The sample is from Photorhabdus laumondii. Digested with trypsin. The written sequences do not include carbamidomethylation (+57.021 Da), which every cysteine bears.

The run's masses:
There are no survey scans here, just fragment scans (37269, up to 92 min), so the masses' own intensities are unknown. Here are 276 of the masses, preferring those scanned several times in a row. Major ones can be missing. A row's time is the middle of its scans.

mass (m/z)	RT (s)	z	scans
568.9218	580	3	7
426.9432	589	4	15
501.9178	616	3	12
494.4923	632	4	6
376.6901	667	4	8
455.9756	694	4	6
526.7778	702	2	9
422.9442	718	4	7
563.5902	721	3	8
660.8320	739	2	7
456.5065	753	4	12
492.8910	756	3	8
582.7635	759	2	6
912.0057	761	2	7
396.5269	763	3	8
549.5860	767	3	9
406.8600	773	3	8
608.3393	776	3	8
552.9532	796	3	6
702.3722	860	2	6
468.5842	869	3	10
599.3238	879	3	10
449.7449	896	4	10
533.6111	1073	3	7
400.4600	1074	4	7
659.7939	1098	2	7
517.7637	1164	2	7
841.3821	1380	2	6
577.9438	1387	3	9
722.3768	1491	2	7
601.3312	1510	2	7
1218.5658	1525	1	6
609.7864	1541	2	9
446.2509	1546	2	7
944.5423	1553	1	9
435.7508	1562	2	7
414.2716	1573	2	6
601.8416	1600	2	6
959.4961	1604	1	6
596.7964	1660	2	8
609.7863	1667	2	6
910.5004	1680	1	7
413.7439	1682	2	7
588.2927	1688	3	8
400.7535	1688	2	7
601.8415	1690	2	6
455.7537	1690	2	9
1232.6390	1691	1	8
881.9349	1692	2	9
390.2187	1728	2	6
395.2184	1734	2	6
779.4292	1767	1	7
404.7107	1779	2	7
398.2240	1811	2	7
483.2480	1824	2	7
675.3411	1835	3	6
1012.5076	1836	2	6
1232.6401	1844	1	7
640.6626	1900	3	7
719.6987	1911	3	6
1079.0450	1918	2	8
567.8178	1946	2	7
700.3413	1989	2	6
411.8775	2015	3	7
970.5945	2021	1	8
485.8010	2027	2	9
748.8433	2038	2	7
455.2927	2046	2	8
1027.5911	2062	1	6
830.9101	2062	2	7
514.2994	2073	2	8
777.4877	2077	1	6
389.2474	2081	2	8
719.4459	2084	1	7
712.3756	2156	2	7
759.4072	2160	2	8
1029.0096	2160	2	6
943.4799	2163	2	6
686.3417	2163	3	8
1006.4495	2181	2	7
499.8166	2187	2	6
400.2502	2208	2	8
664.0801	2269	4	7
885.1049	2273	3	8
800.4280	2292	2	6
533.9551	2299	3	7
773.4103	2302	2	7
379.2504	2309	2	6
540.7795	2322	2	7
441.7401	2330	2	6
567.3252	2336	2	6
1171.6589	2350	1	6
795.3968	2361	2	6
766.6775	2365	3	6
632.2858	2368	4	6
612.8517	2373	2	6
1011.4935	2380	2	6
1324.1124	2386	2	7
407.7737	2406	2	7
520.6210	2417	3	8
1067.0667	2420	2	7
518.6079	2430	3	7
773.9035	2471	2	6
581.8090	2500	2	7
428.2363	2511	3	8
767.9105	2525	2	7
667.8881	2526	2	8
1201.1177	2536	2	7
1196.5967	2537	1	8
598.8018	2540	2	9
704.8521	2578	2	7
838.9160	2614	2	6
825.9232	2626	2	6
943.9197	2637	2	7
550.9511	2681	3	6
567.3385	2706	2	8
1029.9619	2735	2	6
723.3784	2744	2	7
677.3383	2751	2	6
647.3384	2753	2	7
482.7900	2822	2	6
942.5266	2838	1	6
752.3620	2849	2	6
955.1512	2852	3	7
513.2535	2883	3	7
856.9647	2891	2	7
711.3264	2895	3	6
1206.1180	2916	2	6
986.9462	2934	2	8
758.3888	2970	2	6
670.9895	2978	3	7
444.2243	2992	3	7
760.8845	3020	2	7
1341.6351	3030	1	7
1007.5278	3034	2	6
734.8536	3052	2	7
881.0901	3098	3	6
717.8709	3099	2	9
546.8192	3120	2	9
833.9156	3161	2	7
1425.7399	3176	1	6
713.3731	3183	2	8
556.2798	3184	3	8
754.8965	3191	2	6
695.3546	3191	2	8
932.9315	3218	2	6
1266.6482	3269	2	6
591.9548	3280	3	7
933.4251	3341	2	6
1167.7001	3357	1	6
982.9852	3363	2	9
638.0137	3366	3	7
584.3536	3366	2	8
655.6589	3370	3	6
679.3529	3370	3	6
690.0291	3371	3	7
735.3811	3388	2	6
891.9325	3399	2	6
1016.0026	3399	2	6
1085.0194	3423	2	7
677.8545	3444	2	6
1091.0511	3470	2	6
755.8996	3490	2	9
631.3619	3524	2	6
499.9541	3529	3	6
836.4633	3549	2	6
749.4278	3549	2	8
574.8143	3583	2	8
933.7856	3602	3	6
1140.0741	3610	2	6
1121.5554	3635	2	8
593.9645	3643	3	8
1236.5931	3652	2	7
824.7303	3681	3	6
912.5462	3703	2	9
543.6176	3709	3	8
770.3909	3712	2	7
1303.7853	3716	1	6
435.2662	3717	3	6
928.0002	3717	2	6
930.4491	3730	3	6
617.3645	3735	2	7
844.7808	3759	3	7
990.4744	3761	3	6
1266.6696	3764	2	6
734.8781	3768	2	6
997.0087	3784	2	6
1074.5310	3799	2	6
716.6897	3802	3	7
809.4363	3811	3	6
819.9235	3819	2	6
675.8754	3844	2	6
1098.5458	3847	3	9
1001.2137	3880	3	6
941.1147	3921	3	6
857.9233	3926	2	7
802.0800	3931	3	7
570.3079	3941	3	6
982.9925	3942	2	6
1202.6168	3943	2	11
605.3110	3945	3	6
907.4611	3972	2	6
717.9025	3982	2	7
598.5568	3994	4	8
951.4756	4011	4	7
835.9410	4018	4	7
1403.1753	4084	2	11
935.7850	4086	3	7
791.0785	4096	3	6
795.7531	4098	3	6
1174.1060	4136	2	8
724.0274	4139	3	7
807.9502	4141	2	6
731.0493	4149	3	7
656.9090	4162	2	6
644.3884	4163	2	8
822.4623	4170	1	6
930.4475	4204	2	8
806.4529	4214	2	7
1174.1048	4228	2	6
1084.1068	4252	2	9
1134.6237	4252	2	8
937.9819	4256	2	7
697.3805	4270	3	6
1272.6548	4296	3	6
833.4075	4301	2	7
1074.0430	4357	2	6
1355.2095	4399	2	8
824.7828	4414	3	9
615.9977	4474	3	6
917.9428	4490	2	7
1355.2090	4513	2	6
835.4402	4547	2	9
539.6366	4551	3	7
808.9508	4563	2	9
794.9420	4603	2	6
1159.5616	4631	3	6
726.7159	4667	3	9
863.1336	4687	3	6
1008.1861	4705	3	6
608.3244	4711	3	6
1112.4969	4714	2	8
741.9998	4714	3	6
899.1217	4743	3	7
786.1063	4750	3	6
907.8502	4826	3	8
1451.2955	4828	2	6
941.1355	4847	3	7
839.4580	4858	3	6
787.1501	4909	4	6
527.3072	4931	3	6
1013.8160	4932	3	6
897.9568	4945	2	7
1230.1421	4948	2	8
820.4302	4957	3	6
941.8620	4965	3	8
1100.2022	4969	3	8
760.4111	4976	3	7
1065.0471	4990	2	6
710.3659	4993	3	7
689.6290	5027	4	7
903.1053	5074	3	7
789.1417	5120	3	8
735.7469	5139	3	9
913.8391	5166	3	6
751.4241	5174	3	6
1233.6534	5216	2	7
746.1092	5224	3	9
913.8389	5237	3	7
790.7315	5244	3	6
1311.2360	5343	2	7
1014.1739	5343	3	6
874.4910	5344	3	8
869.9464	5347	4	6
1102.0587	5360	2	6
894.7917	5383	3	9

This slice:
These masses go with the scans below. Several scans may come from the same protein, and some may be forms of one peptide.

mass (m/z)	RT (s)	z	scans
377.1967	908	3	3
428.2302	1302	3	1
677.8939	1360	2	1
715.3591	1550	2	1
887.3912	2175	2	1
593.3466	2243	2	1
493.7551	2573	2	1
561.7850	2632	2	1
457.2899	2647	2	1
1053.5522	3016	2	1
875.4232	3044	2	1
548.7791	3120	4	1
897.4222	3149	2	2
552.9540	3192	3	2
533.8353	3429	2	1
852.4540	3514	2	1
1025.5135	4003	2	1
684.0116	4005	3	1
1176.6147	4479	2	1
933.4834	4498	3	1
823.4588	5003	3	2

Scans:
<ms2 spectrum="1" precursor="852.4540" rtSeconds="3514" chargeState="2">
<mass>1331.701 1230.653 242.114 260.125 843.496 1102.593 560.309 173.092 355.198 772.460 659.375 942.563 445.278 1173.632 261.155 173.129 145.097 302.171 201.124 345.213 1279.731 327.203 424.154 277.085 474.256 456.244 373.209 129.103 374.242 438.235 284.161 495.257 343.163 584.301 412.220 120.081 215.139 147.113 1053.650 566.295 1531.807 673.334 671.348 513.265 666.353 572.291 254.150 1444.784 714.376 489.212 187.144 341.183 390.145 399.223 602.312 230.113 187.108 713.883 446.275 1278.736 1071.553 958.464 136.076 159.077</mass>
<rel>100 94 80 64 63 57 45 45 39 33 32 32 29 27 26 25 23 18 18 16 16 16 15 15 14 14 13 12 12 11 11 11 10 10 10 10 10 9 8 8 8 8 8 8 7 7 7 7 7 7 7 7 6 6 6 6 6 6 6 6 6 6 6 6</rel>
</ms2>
Suggested sequence: TASITGACVALVDALNK
Confidence: 99%
From: Ribonuclease PH (rph, Q7MAX2)
Peak labels: 129.10 is y1-18; 145.10 is a2; 147.11 is y1; 159.08 is int. AS; 173.09 is b2; 173.13 is int. SI-28; 187.14 is int. IT-28; 201.12 is int. SI; 215.14 is int. IT; 230.11 is int. TGA; 242.11 is b3-18; 260.13 is b3; 261.16 is y2; 284.16 is int. SIT-18; 302.17 is int. SIT; 345.21 is a4; 355.20 is b4-18; 373.21 is b4; 374.24 is y3; 390.15 is int. TGAC; 399.22 is int. ALVD; 445.28 is y4; 446.28 is y4 M+1; 456.24 is b5-18; 474.26 is b5; 513.27 is b6-18; 560.31 is y5; 584.30 is b7-18; 602.31 is b7; 659.38 is y6; 666.35 is y13(2+); 714.38 is y14-17(2+); 772.46 is y7; 843.50 is y8; 942.56 is y9; 1102.59 is y10; 1173.63 is y11; 1230.65 is y12; 1331.70 is y13; 1444.78 is y14; 1531.81 is y15

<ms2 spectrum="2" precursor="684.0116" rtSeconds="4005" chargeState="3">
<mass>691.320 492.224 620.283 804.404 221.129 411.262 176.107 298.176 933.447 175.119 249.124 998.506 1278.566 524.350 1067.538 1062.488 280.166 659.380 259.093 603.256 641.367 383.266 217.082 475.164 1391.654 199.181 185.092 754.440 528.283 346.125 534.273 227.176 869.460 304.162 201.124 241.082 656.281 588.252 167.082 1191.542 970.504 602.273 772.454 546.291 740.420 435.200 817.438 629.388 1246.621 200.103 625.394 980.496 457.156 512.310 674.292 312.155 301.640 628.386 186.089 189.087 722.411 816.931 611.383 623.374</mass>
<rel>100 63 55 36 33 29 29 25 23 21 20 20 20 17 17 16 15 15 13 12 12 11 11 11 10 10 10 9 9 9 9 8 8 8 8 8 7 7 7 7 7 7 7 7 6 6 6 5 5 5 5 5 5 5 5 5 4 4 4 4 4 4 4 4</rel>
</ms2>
Suggested sequence: FTPSLIISEEEIAQGMER
Confidence: 99%
From: Acetylornithine/succinyldiaminopimelate aminotransferase (argD, Q7N9E5)
Peak labels: 167.08 is int. PS-18; 175.12 is y1; 185.09 is int. PS; 186.09 is int. QG; 189.09 is int. SE-28; 199.18 is int. LI-28; 200.10 is int. AQ; 201.12 is int. SL; 217.08 is int. SE; 221.13 is a2; 227.18 is int. LI; 241.08 is int. EE-18; 249.12 is b2; 259.09 is int. EE; 280.17 is int. PSL-18; 298.18 is int. PSL; 301.64 is y5-18(2+); 304.16 is y2; 346.13 is int. SEE; 411.26 is int. PSLI; 435.20 is y3; 475.16 is int. SEEE; 492.22 is y4; 524.35 is int. PSLII; 528.28 is b5-18; 546.29 is b5; 602.27 is y5-18; 603.26 is y5-17; 611.38 is int. PSLIIS; 620.28 is y5; 641.37 is b6-18; 659.38 is b6; 674.29 is y6-17; 691.32 is y6; 772.45 is b7; 804.40 is y7; 933.45 is y8; 1062.49 is y9; 1191.54 is y10; 1246.62 is b11; 1278.57 is y11; 1391.65 is y12

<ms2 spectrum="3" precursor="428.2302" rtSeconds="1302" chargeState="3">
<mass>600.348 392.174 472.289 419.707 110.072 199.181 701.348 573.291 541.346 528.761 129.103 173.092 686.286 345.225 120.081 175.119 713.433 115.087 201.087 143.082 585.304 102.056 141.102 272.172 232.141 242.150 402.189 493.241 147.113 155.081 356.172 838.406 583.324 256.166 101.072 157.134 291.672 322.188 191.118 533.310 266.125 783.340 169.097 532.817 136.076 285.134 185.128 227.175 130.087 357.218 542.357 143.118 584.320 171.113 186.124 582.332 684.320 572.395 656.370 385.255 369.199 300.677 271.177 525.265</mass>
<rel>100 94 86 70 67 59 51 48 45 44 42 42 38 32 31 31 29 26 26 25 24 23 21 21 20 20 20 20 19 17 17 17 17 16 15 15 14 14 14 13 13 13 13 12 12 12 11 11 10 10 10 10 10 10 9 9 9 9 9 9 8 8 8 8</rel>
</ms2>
Suggested sequence: IIAFHQGFHGR
Confidence: 99%
From: Acetylornithine/succinyldiaminopimelate aminotransferase (argD, Q7N9E5)
Peak labels: 101.07 is imm. Q; 110.07 is imm. H; 120.08 is imm. F; 175.12 is y1; 199.18 is a2; 227.18 is b2; 232.14 is y2; 291.67 is b5(2+); 356.17 is int. AFH; 369.20 is y3; 419.71 is y7(2+); 493.24 is y8(2+); 528.76 is y9(2+); 573.29 is y5; 585.30 is y10(2+); 684.32 is y6-17; 701.35 is y6; 838.41 is y7
Further peaks fit a co-eluting peptide: AAIQSLPR [z=2] - 143.08 is b2; 256.17 is b3; 272.17 is y2; 385.26 is y3; 472.29 is y4; 600.35 is y5; 713.43 is y6

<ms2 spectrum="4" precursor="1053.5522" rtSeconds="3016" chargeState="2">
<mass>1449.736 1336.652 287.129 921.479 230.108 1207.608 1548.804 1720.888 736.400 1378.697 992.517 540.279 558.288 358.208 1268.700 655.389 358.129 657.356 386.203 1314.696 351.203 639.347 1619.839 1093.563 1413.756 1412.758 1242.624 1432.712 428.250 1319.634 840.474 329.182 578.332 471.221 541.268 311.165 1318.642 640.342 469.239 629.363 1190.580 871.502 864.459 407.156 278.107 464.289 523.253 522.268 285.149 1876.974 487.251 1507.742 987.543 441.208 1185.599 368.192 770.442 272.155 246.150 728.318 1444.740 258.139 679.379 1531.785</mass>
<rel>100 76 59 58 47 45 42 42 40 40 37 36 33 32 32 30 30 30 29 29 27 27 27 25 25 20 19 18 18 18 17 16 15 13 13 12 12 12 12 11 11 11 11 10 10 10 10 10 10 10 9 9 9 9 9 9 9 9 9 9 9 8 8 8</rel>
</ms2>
Suggested sequence: TQGVTAVIENTAGQGTNLGFK
Confidence: 90%
From: a variant or close relative of Probable endonuclease 4 (nfo, Q7N364)
Peak labels: 329.18 is int. TNL; 351.20 is y3; 358.21 is a4; 368.19 is b4-18; 386.20 is b4; 464.29 is y4; 469.24 is b5-18; 487.25 is b5; 540.28 is b6-18; 558.29 is b6; 578.33 is y5; 629.36 is a7; 639.35 is b7-18; 640.34 is b7-18 M+1; 657.36 is b7; 679.38 is y6; 736.40 is y7; 770.44 is b8; 864.46 is y8; 921.48 is y9; 992.52 is y10; 1093.56 is y11; 1190.58 is y12-17; 1207.61 is y12; 1242.62 is b13; 1318.64 is y13-18; 1319.63 is y13-17; 1336.65 is y13; 1432.71 is y14-17; 1449.74 is y14; 1531.79 is y15-17; 1548.80 is y15; 1619.84 is y16; 1720.89 is y17; 1876.97 is y19

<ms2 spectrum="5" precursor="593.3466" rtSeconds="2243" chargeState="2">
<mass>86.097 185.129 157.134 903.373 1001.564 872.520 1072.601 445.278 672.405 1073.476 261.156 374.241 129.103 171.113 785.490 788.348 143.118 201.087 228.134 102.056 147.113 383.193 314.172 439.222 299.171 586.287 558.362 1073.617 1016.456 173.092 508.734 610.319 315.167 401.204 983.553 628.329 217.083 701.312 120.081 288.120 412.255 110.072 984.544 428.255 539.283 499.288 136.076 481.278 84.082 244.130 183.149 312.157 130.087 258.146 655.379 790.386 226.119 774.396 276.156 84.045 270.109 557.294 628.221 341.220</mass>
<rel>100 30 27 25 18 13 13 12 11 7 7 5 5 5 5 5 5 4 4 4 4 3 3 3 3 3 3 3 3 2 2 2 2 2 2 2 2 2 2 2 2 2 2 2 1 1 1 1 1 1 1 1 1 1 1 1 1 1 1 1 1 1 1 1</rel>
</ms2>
Suggested sequence: IAESINIALNK
Confidence: 99%
From: Probable endonuclease 4 (nfo, Q7N364)
Peak labels: 84.05 is imm. E-18; 84.08 is imm. K-17; 86.10 is imm. L/I; 102.06 is imm. E; 129.10 is y1-18; 130.09 is y1-17; 147.11 is y1; 157.13 is a2; 173.09 is int. AE-28; 185.13 is b2; 201.09 is int. AE; 217.08 is int. ES; 228.13 is int. IN; 244.13 is y2-17; 261.16 is y2; 270.11 is int. AES-18; 288.12 is int. AES; 299.17 is int. NIA; 314.17 is b3; 315.17 is int. SIN; 341.22 is int. INI; 374.24 is y3; 383.19 is b4-18; 401.20 is b4; 412.26 is int. INIA; 428.26 is y4-17; 445.28 is y4; 558.36 is y5; 610.32 is b6-18; 628.33 is b6; 655.38 is y6-17; 672.41 is y6; 785.49 is y7; 872.52 is y8; 983.55 is y9-18; 984.54 is y9-17; 1001.56 is y9; 1072.60 is y10; 1073.62 is y10 M+1

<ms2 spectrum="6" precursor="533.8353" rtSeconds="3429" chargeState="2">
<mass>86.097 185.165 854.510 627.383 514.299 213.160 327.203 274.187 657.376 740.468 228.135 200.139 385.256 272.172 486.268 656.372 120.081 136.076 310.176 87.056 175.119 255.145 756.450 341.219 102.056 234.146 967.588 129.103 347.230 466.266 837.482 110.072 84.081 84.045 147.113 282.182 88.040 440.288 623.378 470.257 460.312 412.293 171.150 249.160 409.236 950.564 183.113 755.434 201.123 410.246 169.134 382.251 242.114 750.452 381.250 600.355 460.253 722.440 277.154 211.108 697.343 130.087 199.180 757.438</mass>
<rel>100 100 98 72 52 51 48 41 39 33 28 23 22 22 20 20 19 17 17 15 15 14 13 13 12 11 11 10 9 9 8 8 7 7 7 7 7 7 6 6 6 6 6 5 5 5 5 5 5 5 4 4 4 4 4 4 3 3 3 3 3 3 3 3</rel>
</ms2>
Suggested sequence: VLNLLEIPR
Confidence: 99%
From: Arginine transport ATP-binding protein ArtP (artP, A0A6L9JLX0)
Peak labels: 84.05 is imm. E-18; 86.10 is imm. L/I; 87.06 is imm. N; 102.06 is imm. E; 175.12 is y1; 185.17 is a2; 200.14 is int. LN-28; 213.16 is b2; 228.14 is int. LN; 255.15 is y2-17; 272.17 is y2; 310.18 is b3-17; 327.20 is b3; 341.22 is int. LNL; 385.26 is y3; 412.29 is a4; 440.29 is b4; 470.26 is int. NLLE; 514.30 is y4; 627.38 is y5; 740.47 is y6; 837.48 is y7-17; 854.51 is y7; 950.56 is y8-17; 967.59 is y8

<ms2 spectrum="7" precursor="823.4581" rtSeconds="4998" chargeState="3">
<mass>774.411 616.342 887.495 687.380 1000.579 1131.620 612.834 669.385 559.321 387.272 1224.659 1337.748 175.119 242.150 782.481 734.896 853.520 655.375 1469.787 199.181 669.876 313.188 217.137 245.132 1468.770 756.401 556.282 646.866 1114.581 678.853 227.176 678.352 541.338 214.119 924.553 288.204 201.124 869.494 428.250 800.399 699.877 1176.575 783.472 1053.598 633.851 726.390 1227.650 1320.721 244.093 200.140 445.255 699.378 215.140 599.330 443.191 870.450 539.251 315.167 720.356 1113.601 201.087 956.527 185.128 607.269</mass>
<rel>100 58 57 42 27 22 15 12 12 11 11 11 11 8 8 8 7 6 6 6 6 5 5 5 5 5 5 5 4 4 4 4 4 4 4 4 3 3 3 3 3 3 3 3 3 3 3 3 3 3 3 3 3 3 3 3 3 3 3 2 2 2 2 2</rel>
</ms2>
Suggested sequence: AKDILQLAAENGLMLLSAGGDVLR
Confidence: 99%
From: Acetylornithine/succinyldiaminopimelate aminotransferase (argD, Q7N9E5)
Peak labels: 175.12 is y1; 185.13 is int. LA; 199.18 is int. IL-28; 200.14 is b2; 201.09 is int. AE; 201.12 is int. LS; 217.14 is int. LM-28; 227.18 is int. IL; 242.15 is int. LQ; 244.09 is int. EN; 245.13 is int. LM; 288.20 is y2; 313.19 is int. QLA; 315.17 is b3; 387.27 is y3; 428.25 is b4; 445.26 is int. MLLS; 541.34 is b5; 559.32 is y5; 612.83 is b12(2+); 616.34 is y6; 687.38 is y7; 699.38 is y14-18(2+); 699.88 is y14-17(2+); 734.90 is b14(2+); 756.40 is y8-18; 774.41 is y8; 782.48 is b7; 783.47 is b7 M+1; 853.52 is b8; 887.50 is y9; 924.55 is b9; 1000.58 is y10; 1053.60 is b10; 1113.60 is y11-18; 1131.62 is y11; 1224.66 is b12; 1320.72 is b13-17; 1337.75 is b13

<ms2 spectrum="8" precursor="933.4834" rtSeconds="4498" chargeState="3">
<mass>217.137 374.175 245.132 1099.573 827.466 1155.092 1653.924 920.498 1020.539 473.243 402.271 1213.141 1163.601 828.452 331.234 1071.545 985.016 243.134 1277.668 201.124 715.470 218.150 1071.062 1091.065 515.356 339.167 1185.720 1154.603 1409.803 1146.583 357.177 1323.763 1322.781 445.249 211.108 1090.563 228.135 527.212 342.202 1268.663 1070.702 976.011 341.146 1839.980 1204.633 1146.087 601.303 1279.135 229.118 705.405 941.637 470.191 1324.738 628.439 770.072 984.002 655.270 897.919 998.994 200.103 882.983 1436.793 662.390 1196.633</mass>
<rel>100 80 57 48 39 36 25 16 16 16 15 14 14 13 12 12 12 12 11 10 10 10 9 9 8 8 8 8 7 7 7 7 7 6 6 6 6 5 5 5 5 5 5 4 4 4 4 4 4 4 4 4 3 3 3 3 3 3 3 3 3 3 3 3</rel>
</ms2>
Suggested sequence: MIEVQGTAEGEPFSHDELLSLLALAK
Confidence: 99%
From: Ribonuclease PH (rph, Q7MAX2)
Peak labels: 201.12 is y2-17; 211.11 is int. EV-18; 217.14 is a2; 218.15 is y2; 228.14 is int. VQ; 229.12 is int. EV; 243.13 is int. IE; 245.13 is b2; 331.23 is y3; 339.17 is int. EVQ-18; 342.20 is int. IEV; 357.18 is int. EVQ; 374.18 is b3; 402.27 is y4; 445.25 is a4; 473.24 is b4; 515.36 is y5; 601.30 is b5; 628.44 is y6; 705.41 is y13(2+); 715.47 is y7; 827.47 is y15(2+); 882.98 is y16-18(2+); 920.50 is y17(2+); 941.64 is y9; 976.01 is y18-18(2+); 985.02 is y18(2+); 1020.54 is y19(2+); 1071.06 is y20(2+); 1090.56 is y21-18(2+); 1091.07 is y21-17(2+); 1099.57 is y21(2+); 1154.60 is y22-18(2+); 1155.09 is y22-17(2+); 1163.60 is y22(2+); 1185.72 is y11; 1204.63 is y23-17(2+); 1213.14 is y23(2+); 1268.66 is y24-18(2+); 1277.67 is y24(2+); 1322.78 is y12; 1323.76 is y12 M+1; 1409.80 is y13; 1653.92 is y15; 1839.98 is y17

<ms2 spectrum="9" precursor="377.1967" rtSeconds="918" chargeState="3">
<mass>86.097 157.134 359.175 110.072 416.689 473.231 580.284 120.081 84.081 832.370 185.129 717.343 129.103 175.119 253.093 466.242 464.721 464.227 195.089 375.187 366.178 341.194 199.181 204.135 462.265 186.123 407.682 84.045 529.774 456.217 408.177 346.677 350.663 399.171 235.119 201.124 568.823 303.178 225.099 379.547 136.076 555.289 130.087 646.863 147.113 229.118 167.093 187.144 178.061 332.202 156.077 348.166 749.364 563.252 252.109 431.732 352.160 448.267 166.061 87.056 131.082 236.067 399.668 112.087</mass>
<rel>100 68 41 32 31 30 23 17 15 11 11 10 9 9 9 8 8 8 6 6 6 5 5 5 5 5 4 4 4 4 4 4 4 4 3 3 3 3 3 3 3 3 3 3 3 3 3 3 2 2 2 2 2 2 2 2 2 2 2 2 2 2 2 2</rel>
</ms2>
Suggested sequence: AIIDHNYQR
Confidence: 99%
From: ATP-dependent zinc metalloprotease FtsH (ftsH, A0A6L9JP09)
Peak labels: 84.05 is imm. Q-17; 86.10 is imm. L/I; 87.06 is imm. N; 110.07 is imm. H; 112.09 is imm. R-17; 136.08 is imm. Y; 157.13 is a2; 175.12 is y1; 185.13 is b2; 201.12 is int. ID-28; 225.10 is int. DH-28; 229.12 is int. ID; 252.11 is int. HN; 253.09 is int. DH; 303.18 is y2; 350.66 is y5-17(2+); 359.18 is y5(2+); 366.18 is int. IDH; 407.68 is y6-18(2+); 408.18 is y6-17(2+); 416.69 is y6(2+); 464.23 is y7-18(2+); 464.72 is y7-17(2+); 466.24 is y3; 473.23 is y7(2+); 529.77 is y8(2+); 563.25 is y4-17; 580.28 is y4; 717.34 is y5; 832.37 is y6

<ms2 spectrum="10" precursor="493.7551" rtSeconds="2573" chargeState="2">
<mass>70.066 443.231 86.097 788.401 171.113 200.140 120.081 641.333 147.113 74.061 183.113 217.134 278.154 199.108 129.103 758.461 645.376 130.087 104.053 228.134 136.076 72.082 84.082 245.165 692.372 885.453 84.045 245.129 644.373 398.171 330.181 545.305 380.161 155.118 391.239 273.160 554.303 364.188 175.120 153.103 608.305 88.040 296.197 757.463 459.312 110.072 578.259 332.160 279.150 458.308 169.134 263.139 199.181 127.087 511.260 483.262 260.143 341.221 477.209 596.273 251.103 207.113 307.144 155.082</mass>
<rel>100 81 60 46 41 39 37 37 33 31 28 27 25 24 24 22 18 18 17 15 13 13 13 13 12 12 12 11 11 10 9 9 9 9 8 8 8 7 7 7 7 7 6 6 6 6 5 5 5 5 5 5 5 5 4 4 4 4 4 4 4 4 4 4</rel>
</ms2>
Suggested sequence: TPFSYIMK
Confidence: 99%
From: Probable endonuclease 4 (nfo, Q7N364)
Peak labels: 70.07 is imm. P; 74.06 is a1; 84.08 is imm. K-17; 86.10 is imm. L/I; 104.05 is imm. M; 120.08 is imm. F; 129.10 is y1-18; 130.09 is y1-17; 136.08 is imm. Y; 147.11 is y1; 171.11 is a2; 199.11 is b2; 217.13 is int. PF-28; 245.13 is int. PF; 251.10 is int. SY; 260.14 is y2-18; 278.15 is y2; 332.16 is int. PFS; 364.19 is int. SYI; 380.16 is int. FSY-18; 391.24 is y3; 398.17 is int. FSY; 443.23 is y7(2+); 511.26 is int. FSYI; 554.30 is y4; 578.26 is b5-18; 596.27 is b5; 608.31 is int. PFSYI; 641.33 is y5; 788.40 is y6; 885.45 is y7
Further peaks fit a co-eluting peptide: NLIADAIVR [z=2] - 175.12 is y1; 228.13 is b2; 341.22 is b3; 458.31 is y4; 644.37 is y6; 757.46 is y7

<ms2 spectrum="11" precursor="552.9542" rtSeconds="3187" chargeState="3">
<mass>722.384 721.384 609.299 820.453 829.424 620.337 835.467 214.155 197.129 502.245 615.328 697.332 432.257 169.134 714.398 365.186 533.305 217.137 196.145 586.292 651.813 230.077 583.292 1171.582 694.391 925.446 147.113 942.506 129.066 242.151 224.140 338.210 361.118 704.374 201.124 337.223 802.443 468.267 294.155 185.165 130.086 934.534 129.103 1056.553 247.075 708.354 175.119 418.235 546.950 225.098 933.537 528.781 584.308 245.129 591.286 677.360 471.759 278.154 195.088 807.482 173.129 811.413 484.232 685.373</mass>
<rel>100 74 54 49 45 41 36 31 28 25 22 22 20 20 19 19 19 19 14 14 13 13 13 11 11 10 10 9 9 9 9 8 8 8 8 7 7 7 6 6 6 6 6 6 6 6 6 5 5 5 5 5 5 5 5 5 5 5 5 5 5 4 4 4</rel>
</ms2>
Suggested sequence: QILMDNLDVLHSMK
Confidence: 99%
From: ATP-dependent zinc metalloprotease FtsH (ftsH, A0A6L9JP09)
Peak labels: 129.10 is y1-18; 130.09 is y1-17; 147.11 is y1; 214.16 is a2; 224.14 is b2-18; 242.15 is b2; 278.15 is y2; 337.22 is b3-18; 338.21 is b3-17; 361.12 is int. MDN; 365.19 is y3; 468.27 is b4-18; 471.76 is y8(2+); 484.23 is y4-18; 502.25 is y4; 528.78 is y9(2+); 546.95 is parent-18(3+); 583.29 is b5-18; 586.29 is y10(2+); 615.33 is y5; 651.81 is y11(2+); 697.33 is b6-18; 708.35 is y12(2+); 714.40 is y6; 829.42 is y7; 925.45 is b8-18; 942.51 is y8; 1056.55 is y9; 1171.58 is y10
Further peaks fit a co-eluting peptide: HGVSLDIIVTSTGLSR [z=3] - 175.12 is y1; 195.09 is b2; 294.16 is b3; 432.26 is y4; 533.31 is y5; 609.30 is b6; 620.34 is y6; 721.38 is y7; 722.38 is b7; 820.45 is y8; 835.47 is b8; 933.54 is y9; 934.53 is b9

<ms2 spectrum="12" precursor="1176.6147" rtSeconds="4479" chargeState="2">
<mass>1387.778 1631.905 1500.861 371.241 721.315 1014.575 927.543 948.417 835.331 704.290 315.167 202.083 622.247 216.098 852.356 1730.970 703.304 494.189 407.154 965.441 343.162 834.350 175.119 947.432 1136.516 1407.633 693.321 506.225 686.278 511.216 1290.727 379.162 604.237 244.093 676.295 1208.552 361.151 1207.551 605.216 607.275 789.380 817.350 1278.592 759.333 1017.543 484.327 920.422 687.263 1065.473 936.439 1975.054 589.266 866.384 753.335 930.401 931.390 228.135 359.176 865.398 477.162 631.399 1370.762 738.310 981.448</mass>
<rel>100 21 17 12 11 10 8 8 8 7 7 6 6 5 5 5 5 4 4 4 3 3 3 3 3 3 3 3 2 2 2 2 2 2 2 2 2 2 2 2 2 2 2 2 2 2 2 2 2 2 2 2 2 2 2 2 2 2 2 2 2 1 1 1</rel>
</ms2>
Suggested sequence: NTYDQVMLPIYSPAQFIPVR
Confidence: 90%
From: Acetylornithine/succinyldiaminopimelate aminotransferase (argD, Q7N9E5)
Peak labels: 175.12 is y1; 216.10 is b2; 228.14 is int. QV; 244.09 is int. DQ; 343.16 is int. DQV; 359.18 is int. QVM; 361.15 is b3-18; 371.24 is y3; 379.16 is b3; 407.15 is int. YDQ; 477.16 is b4-17; 484.33 is y4; 494.19 is b4; 506.23 is int. YDQV; 604.24 is b5-18; 605.22 is b5-17; 622.25 is b5; 631.40 is y5; 693.32 is a6; 703.30 is b6-18; 704.29 is b6-17; 721.32 is b6; 834.35 is b7-18; 835.33 is b7-17; 852.36 is b7; 927.54 is y8; 947.43 is b8-18; 948.42 is b8-17; 965.44 is b8; 1014.58 is y9; 1290.73 is y11; 1370.76 is y12-17; 1387.78 is y12; 1500.86 is y13; 1631.91 is y14; 1730.97 is y15

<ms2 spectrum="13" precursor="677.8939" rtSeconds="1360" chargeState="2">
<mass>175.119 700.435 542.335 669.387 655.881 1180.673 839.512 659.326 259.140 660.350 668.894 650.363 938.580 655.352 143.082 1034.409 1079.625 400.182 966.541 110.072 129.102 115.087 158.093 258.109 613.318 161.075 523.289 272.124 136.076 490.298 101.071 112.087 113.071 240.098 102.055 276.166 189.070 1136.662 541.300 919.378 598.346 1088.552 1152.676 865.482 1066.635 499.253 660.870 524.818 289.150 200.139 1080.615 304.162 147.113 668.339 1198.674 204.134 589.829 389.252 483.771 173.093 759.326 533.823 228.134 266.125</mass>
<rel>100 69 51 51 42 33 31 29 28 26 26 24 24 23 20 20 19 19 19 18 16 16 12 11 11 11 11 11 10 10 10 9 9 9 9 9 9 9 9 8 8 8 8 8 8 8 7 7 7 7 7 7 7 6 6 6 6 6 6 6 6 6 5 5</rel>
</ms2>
Suggested sequence: AAEQVRPITITR
Confidence: 99%
From: Ribonuclease PH (rph, Q7MAX2)
Peak labels: 101.07 is imm. Q; 102.06 is imm. E; 112.09 is imm. R-17; 115.09 is a2; 143.08 is b2; 158.09 is y1-17; 175.12 is y1; 200.14 is int. QV-28; 228.13 is int. QV; 240.10 is int. EQ-18; 258.11 is int. EQ; 259.14 is y2-17; 272.12 is b3; 276.17 is y2; 389.25 is y3; 400.18 is b4; 483.77 is b9(2+); 490.30 is y4; 499.25 is b5; 533.82 is y9-17(2+); 542.34 is y9(2+); 598.35 is y10-17(2+); 655.35 is b6; 668.89 is parent-18(2+); 669.39 is parent-17(2+); 700.44 is y6; 839.51 is y7-17; 865.48 is b8; 938.58 is y8-17; 966.54 is b9; 1066.64 is y9-17; 1079.63 is b10; 1080.62 is b10 M+1; 1152.68 is a11; 1180.67 is b11

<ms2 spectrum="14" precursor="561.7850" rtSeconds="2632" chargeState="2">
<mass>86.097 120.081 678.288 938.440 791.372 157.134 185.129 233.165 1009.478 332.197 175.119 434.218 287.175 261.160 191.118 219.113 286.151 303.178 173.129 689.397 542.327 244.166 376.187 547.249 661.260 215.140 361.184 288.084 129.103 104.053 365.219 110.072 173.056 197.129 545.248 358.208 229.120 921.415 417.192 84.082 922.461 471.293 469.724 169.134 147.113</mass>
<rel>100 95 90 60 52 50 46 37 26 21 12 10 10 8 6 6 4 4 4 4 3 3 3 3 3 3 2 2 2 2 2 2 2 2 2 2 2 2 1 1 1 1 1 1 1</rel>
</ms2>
Suggested sequence: LAFIDEMQR
Confidence: 99%
From: Probable endonuclease 4 (nfo, Q7N364)
Peak labels: 86.10 is imm. L/I; 104.05 is imm. M; 120.08 is imm. F; 157.13 is a2; 175.12 is y1; 185.13 is b2; 191.12 is int. AF-28; 219.11 is int. AF; 229.12 is int. ID; 233.17 is int. FI-28; 261.16 is int. FI; 286.15 is y2-17; 303.18 is y2; 332.20 is b3; 376.19 is int. FID; 417.19 is y3-17; 434.22 is y3; 469.72 is y7(2+); 545.25 is y4-18; 661.26 is y5-17; 678.29 is y5; 791.37 is y6; 921.42 is y7-17; 938.44 is y7; 1009.48 is y8

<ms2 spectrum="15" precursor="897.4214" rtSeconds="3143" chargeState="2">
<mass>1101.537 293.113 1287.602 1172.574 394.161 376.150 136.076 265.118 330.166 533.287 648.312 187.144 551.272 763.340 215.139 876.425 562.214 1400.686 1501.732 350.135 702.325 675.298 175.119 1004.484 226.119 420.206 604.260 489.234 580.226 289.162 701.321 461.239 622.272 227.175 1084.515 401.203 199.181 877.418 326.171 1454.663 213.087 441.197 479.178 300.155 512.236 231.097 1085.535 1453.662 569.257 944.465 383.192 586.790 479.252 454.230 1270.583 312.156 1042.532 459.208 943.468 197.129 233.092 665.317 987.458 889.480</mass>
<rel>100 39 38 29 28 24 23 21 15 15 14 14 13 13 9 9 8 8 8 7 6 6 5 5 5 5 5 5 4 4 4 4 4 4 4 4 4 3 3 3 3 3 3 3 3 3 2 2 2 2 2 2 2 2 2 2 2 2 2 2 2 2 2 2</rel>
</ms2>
Suggested sequence: YETIDAPQIDDLMNR
Confidence: 99%
From: ATP-dependent zinc metalloprotease FtsH (ftsH, A0A6L9JP09)
Peak labels: 136.08 is imm. Y; 175.12 is y1; 187.14 is int. TI-28; 197.13 is int. TI-18; 213.09 is int. ET-18; 215.14 is int. TI; 226.12 is int. PQ; 231.10 is int. ET; 265.12 is a2; 289.16 is y2; 293.11 is b2; 300.16 is int. IDA; 312.16 is int. TID-18; 330.17 is int. TID; 376.15 is b3-18; 394.16 is b3; 401.20 is int. TIDA; 420.21 is y3; 454.23 is int. PQID; 459.21 is int. ETID; 489.23 is b4-18; 533.29 is y4; 551.27 is y9(2+); 569.26 is int. PQIDD; 586.79 is y10(2+); 604.26 is b5-18; 622.27 is b5; 648.31 is y5; 675.30 is b6-18; 763.34 is y6; 876.43 is y7; 877.42 is y7 M+1; 987.46 is y8-17; 1004.48 is y8; 1084.52 is y9-17; 1085.54 is y9-17 M+1; 1101.54 is y9; 1172.57 is y10; 1270.58 is y11-17; 1287.60 is y11; 1400.69 is y12; 1501.73 is y13

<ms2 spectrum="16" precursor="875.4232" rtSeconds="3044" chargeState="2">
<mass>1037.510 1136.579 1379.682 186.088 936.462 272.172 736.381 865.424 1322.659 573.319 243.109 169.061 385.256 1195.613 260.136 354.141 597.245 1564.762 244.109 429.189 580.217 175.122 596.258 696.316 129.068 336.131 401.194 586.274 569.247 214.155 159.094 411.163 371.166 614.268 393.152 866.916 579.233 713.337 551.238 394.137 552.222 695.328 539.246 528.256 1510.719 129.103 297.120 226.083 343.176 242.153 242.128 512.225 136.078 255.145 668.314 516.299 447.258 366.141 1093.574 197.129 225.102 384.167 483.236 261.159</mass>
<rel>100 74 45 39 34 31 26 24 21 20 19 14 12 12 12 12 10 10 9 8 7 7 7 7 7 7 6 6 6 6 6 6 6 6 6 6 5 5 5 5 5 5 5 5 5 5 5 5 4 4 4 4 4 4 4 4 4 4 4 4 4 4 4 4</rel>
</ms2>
Suggested sequence: GQGQGWVTAEYGMLPR
Confidence: 99%
From: Ribonuclease PH (rph, Q7MAX2)
Peak labels: 136.08 is imm. Y; 159.09 is imm. W; 169.06 is b2-17; 175.12 is y1; 186.09 is b2; 225.10 is b3-18; 226.08 is b3-17; 243.11 is b3; 244.11 is int. GW; 255.15 is y2-17; 272.17 is y2; 343.18 is a4; 354.14 is b4-17; 371.17 is b4; 385.26 is y3; 411.16 is b5-17; 429.19 is int. GQGW; 516.30 is y4; 573.32 is y5; 586.27 is a6; 596.26 is b6-18; 597.25 is b6-17; 614.27 is b6; 695.33 is b7-18; 696.32 is b7-17; 713.34 is b7; 736.38 is y6; 865.42 is y7; 866.92 is parent-17(2+); 936.46 is y8; 1037.51 is y9; 1136.58 is y10; 1322.66 is y11; 1379.68 is y12; 1564.76 is y14

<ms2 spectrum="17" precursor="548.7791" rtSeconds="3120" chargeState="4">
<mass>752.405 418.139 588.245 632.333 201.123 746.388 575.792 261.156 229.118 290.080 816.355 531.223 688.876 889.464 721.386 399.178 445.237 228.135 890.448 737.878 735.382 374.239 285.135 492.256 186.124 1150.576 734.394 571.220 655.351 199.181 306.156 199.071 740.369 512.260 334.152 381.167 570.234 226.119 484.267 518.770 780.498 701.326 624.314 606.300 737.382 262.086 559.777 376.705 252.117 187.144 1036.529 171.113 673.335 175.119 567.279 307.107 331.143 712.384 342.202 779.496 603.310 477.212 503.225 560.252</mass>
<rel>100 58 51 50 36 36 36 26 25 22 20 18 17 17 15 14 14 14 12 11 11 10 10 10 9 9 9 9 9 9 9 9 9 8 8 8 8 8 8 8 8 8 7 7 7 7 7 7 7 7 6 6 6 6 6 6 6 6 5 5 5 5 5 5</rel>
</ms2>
Suggested sequence: CEQLGIDLLNFHPGSHLNK
Confidence: 99%
From: Probable endonuclease 4 (nfo, Q7N364)
Peak labels: 171.11 is int. LG; 201.12 is int. ID-28; 228.14 is int. LN; 229.12 is int. ID; 261.16 is y2; 262.09 is a2; 285.14 is int. FH; 290.08 is b2; 342.20 is int. IDL; 374.24 is y3; 376.71 is y7(2+); 399.18 is int. NFH; 418.14 is b3; 445.24 is y8(2+); 492.26 is int. PGSHL; 503.23 is a4; 512.26 is int. LNFH; 518.77 is y9(2+); 531.22 is b4; 560.25 is a5; 567.28 is y10-17(2+); 570.23 is b5-18; 571.22 is b5-17; 575.79 is y10(2+); 588.25 is b5; 606.30 is int. PGSHLN; 632.33 is y11(2+); 655.35 is y6; 673.34 is a6; 688.88 is y12(2+); 701.33 is b6; 734.39 is y7-18; 735.38 is y7-17; 737.38 is y13-18(2+); 737.88 is y13-17(2+); 746.39 is y13(2+); 752.41 is y7; 816.36 is b7; 889.46 is y8; 1036.53 is y9; 1150.58 is y10

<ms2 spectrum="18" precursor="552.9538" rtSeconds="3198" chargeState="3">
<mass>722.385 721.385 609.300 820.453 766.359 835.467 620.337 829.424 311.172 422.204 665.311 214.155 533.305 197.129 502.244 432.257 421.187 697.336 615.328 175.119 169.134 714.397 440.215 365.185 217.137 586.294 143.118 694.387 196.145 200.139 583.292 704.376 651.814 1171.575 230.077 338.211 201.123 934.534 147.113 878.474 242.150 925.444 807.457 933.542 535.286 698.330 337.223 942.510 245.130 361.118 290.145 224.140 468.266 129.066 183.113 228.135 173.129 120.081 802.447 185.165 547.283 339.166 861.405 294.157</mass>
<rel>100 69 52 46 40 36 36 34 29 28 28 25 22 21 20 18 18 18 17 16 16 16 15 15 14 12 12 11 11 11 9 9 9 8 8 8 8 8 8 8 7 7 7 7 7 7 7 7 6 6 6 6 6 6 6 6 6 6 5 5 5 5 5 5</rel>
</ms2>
The same precursor as scan 11 and at about the same time. Shared peaks include that scan's y4, y5, y6, y7, y8, y10, y10(2+) and y11(2+).
Suggested sequence: QILMDNLDVLHSMK
Confidence: 99%
From: ATP-dependent zinc metalloprotease FtsH (ftsH, A0A6L9JP09)
Peak labels: 147.11 is y1; 214.16 is a2; 224.14 is b2-18; 242.15 is b2; 337.22 is b3-18; 338.21 is b3-17; 361.12 is int. MDN; 365.19 is y3; 468.27 is b4-18; 502.24 is y4; 547.28 is parent-17(3+); 583.29 is b5-18; 586.29 is y10(2+); 615.33 is y5; 651.81 is y11(2+); 697.34 is b6-18; 698.33 is b6-18 M+1; 714.40 is y6; 829.42 is y7; 925.44 is b8-18; 942.51 is y8; 1171.58 is y10
Further peaks fit a co-eluting peptide: HGVSLDIIVTSTGLSR [z=3] - 175.12 is y1; 294.16 is b3; 432.26 is y4; 533.31 is y5; 609.30 is b6; 620.34 is y6; 721.39 is y7; 722.39 is b7; 820.45 is y8; 835.47 is b8; 933.54 is y9; 934.53 is b9

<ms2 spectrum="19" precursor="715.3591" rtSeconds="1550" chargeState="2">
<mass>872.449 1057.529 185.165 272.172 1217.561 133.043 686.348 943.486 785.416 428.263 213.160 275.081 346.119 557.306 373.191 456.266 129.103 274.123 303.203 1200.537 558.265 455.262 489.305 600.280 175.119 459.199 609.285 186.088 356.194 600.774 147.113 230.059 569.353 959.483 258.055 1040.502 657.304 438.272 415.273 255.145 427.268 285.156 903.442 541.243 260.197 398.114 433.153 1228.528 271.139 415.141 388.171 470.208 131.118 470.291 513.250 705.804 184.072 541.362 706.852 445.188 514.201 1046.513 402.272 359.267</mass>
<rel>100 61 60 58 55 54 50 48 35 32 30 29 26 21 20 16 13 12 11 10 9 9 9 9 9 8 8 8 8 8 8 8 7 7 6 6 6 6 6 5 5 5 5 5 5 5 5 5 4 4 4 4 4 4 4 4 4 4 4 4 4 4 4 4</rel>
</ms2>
Suggested sequence: VLCNASVEEGVPR
Confidence: 99%
From: Ribonuclease PH (rph, Q7MAX2)
Peak labels: 133.04 is imm. C(cam); 175.12 is y1; 185.17 is a2; 186.09 is int. NA; 213.16 is b2; 255.15 is y2-17; 272.17 is y2; 274.12 is int. LC; 275.08 is int. CN; 346.12 is int. CNA; 373.19 is b3; 388.17 is int. LCN; 428.26 is y4; 433.15 is int. CNAS; 445.19 is int. SVEE; 459.20 is int. LCNA; 470.21 is b4-17; 541.24 is b5-17; 557.31 is y5; 600.28 is y11-18(2+); 600.77 is y11-17(2+); 609.29 is y11(2+); 686.35 is y6; 706.85 is parent-17(2+); 785.42 is y7; 872.45 is y8; 943.49 is y9; 1040.50 is y10-17; 1057.53 is y10; 1200.54 is y11-17; 1217.56 is y11

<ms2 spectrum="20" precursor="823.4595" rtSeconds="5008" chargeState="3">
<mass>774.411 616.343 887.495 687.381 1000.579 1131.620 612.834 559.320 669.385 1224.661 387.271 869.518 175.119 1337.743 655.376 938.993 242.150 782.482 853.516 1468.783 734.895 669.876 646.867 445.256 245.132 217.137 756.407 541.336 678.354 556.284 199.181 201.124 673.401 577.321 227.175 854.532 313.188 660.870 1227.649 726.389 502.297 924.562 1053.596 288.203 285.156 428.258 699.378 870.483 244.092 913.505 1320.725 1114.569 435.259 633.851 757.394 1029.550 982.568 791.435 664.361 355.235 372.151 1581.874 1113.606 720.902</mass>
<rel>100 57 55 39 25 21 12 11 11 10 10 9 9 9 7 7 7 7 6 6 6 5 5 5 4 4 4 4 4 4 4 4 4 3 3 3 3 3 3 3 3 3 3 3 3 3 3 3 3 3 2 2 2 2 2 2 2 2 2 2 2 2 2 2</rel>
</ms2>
Same precursor as scan 7 and at about the same time. Shared peaks include scan 7's y3, y5, y6, y7, y8, y9, y10 and y11.
Suggested sequence: AKDILQLAAENGLMLLSAGGDVLR
Confidence: 99%
From: Acetylornithine/succinyldiaminopimelate aminotransferase (argD, Q7N9E5)
Peak labels: 175.12 is y1; 199.18 is int. IL-28; 201.12 is int. LS; 217.14 is int. LM-28; 227.18 is int. IL; 242.15 is int. LQ; 244.09 is int. EN; 245.13 is int. LM; 285.16 is int. NGL; 288.20 is y2; 313.19 is int. QLA; 355.24 is int. ILQ; 372.15 is int. AENG; 387.27 is y3; 502.30 is y4; 541.34 is b5; 559.32 is y5; 612.83 is b12(2+); 616.34 is y6; 687.38 is y7; 699.38 is y14-18(2+); 726.39 is b14-17(2+); 734.90 is b14(2+); 756.41 is y8-18; 774.41 is y8; 782.48 is b7; 791.44 is b15(2+); 853.52 is b8; 854.53 is b8 M+1; 887.50 is y9; 982.57 is y10-18; 1000.58 is y10; 1053.60 is b10; 1113.61 is y11-18; 1131.62 is y11; 1224.66 is b12; 1320.73 is b13-17; 1337.74 is b13; 1468.78 is b14; 1581.87 is b15

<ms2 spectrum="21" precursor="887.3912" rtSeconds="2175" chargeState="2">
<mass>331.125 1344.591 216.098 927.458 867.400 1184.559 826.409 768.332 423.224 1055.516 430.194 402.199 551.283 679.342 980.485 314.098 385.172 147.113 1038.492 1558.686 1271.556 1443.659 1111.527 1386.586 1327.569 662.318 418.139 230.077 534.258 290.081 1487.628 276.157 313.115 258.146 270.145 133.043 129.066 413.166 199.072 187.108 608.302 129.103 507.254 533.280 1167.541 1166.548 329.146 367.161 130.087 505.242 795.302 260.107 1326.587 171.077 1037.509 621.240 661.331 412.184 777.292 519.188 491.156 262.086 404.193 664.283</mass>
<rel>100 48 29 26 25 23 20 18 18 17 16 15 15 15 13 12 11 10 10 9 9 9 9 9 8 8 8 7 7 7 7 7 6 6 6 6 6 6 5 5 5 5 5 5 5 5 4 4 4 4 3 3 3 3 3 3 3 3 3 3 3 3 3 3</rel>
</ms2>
Suggested sequence: TNDVCEQTFQQFEK
Confidence: 99%
From: Probable endonuclease 4 (nfo, Q7N364)
Peak labels: 129.10 is y1-18; 130.09 is y1-17; 133.04 is imm. C(cam); 147.11 is y1; 199.07 is b2-17; 216.10 is b2; 230.08 is int. ND; 258.15 is y2-18; 260.11 is int. VC; 262.09 is int. CE-28; 276.16 is y2; 290.08 is int. CE; 313.12 is b3-18; 314.10 is b3-17; 329.15 is int. NDV; 331.13 is b3; 402.20 is a4; 404.19 is int. FQQ; 412.18 is b4-18; 413.17 is b4-17; 418.14 is int. CEQ; 423.22 is y3; 430.19 is b4; 505.24 is int. QTFQ; 519.19 is int. CEQT; 533.28 is y4-18; 534.26 is y4-17; 551.28 is y4; 661.33 is y5-18; 662.32 is y5-17; 664.28 is y10-17(2+); 679.34 is y5; 826.41 is y6; 927.46 is y7; 1037.51 is y8-18; 1038.49 is y8-17; 1055.52 is y8; 1166.55 is y9-18; 1167.54 is y9-17; 1184.56 is y9; 1326.59 is y10-18; 1327.57 is y10-17; 1344.59 is y10; 1443.66 is y11; 1558.69 is y12

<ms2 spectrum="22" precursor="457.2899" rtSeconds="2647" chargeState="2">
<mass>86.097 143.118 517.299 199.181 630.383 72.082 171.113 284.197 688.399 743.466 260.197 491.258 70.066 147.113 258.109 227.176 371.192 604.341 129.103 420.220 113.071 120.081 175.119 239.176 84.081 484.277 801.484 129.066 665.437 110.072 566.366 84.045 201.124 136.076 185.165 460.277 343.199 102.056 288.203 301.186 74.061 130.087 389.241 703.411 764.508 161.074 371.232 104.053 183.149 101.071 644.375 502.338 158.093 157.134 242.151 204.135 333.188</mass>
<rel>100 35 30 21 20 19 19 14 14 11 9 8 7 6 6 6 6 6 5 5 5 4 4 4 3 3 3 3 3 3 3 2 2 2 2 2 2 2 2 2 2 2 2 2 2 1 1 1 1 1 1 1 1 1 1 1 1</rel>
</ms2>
Suggested sequence: GLLIGAELK
Confidence: 99%
From: Acetylornithine/succinyldiaminopimelate aminotransferase (argD, Q7N9E5)
Peak labels: 84.05 is imm. E-18; 84.08 is imm. K-17; 86.10 is imm. L/I; 101.07 is int. GA-28; 102.06 is imm. E; 129.07 is int. GA; 129.10 is y1-18; 130.09 is y1-17; 143.12 is a2; 147.11 is y1; 171.11 is b2; 199.18 is int. LL-28; 227.18 is int. LL; 242.15 is int. IGA; 258.11 is int. GAE; 260.20 is y2; 284.20 is b3; 371.19 is int. IGAE; 371.23 is y3-18; 389.24 is y3; 460.28 is y4; 517.30 is y5; 630.38 is y6; 743.47 is y7
Further peaks fit a co-eluting peptide: GKGPLLVVIASTGR [z=3] - 175.12 is y1; 333.19 is y3; 420.22 is y4; 491.26 is y5; 566.37 is b6; 604.34 is y6; 665.44 is b7; 703.41 is y7; 764.51 is b8

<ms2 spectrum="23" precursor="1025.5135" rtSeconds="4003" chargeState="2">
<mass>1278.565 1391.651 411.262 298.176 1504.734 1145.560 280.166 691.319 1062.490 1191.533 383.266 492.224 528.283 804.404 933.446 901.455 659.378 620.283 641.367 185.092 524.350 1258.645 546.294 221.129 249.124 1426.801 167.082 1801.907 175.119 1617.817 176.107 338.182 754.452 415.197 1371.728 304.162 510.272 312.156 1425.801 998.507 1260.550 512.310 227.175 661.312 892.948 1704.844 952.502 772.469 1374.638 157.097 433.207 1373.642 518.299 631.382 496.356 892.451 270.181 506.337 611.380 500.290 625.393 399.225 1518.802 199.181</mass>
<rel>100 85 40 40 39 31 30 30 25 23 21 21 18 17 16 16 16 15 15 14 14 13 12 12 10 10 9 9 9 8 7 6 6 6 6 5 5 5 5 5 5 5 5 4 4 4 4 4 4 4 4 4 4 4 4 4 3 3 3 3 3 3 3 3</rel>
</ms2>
Same neutral mass as scan 2, in a different charge state and at about the same time. Recurring here: that scan's y5, y6, y7, y8, y9, y10, y11 and y12.
Suggested sequence: FTPSLIISEEEIAQGMER
Confidence: 99%
From: Acetylornithine/succinyldiaminopimelate aminotransferase (argD, Q7N9E5)
Peak labels: 157.10 is int. PS-28; 167.08 is int. PS-18; 175.12 is y1; 185.09 is int. PS; 199.18 is int. LI-28; 221.13 is a2; 227.18 is int. LI; 249.12 is b2; 280.17 is int. PSL-18; 298.18 is int. PSL; 304.16 is y2; 399.23 is int. TPSL; 411.26 is int. PSLI; 415.20 is b4-18; 433.21 is b4; 492.22 is y4; 518.30 is a5; 524.35 is int. PSLII; 528.28 is b5-18; 546.29 is b5; 611.38 is int. PSLIIS; 620.28 is y5; 631.38 is a6; 641.37 is b6-18; 659.38 is b6; 691.32 is y6; 754.45 is b7-18; 804.40 is y7; 892.45 is y16-18(2+); 892.95 is y16-17(2+); 901.46 is y16(2+); 933.45 is y8; 1062.49 is y9; 1191.53 is y10; 1260.55 is y11-18; 1278.57 is y11; 1373.64 is y12-18; 1374.64 is y12-18 M+1; 1391.65 is y12; 1504.73 is y13; 1617.82 is y14; 1704.84 is y15; 1801.91 is y16

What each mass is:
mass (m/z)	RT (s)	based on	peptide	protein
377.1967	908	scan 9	AIIDHNYQR	ftsH
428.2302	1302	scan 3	IIAFHQGFHGR	argD
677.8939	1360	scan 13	AAEQVRPITITR	rph
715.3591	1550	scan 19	VLCNASVEEGVPR	rph
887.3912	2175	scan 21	TNDVCEQTFQQFEK	nfo
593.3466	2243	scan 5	IAESINIALNK	nfo
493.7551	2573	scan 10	TPFSYIMK	nfo
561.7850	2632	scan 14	LAFIDEMQR	nfo
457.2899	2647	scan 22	GLLIGAELK	argD
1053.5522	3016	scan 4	TQGVTAVIENTAGQGTNLGFK	a variant or close relative of nfo
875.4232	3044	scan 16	GQGQGWVTAEYGMLPR	rph
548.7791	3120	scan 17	CEQLGIDLLNFHPGSHLNK	nfo
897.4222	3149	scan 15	YETIDAPQIDDLMNR	ftsH
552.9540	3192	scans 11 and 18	QILMDNLDVLHSMK	ftsH
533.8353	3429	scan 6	VLNLLEIPR	artP
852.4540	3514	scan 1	TASITGACVALVDALNK	rph
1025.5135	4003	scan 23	FTPSLIISEEEIAQGMER	argD
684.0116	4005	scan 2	FTPSLIISEEEIAQGMER	argD
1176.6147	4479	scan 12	NTYDQVMLPIYSPAQFIPVR	argD
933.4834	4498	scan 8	MIEVQGTAEGEPFSHDELLSLLALAK	rph
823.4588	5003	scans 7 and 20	AKDILQLAAENGLMLLSAGGDVLR	argD

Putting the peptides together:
- Scans 1, 8, 13, 16 and 19: 5 peptides of Ribonuclease PH (rph, Q7MAX2). These scans cover residues 7-18, 37-49, 53-68, 127-143 and 197-222 of its 242 residues.
- Scans 2, 3, 7, 12, 20, 22 and 23: 5 peptides of Acetylornithine/succinyldiaminopimelate aminotransferase (argD, Q7N9E5). These scans cover residues 10-29, 133-143, 338-346 and 353-394 of its 403 residues.
- Scans 4, 5, 10, 14, 17 and 21: 6 peptides of Probable endonuclease 4 (nfo, Q7N364) or of its close relatives.
- Scans 9, 11, 15 and 18: 3 peptides of ATP-dependent zinc metalloprotease FtsH (ftsH, A0A6L9JP09). These scans cover residues 551-559, 562-575 and 581-595 of its 650 residues.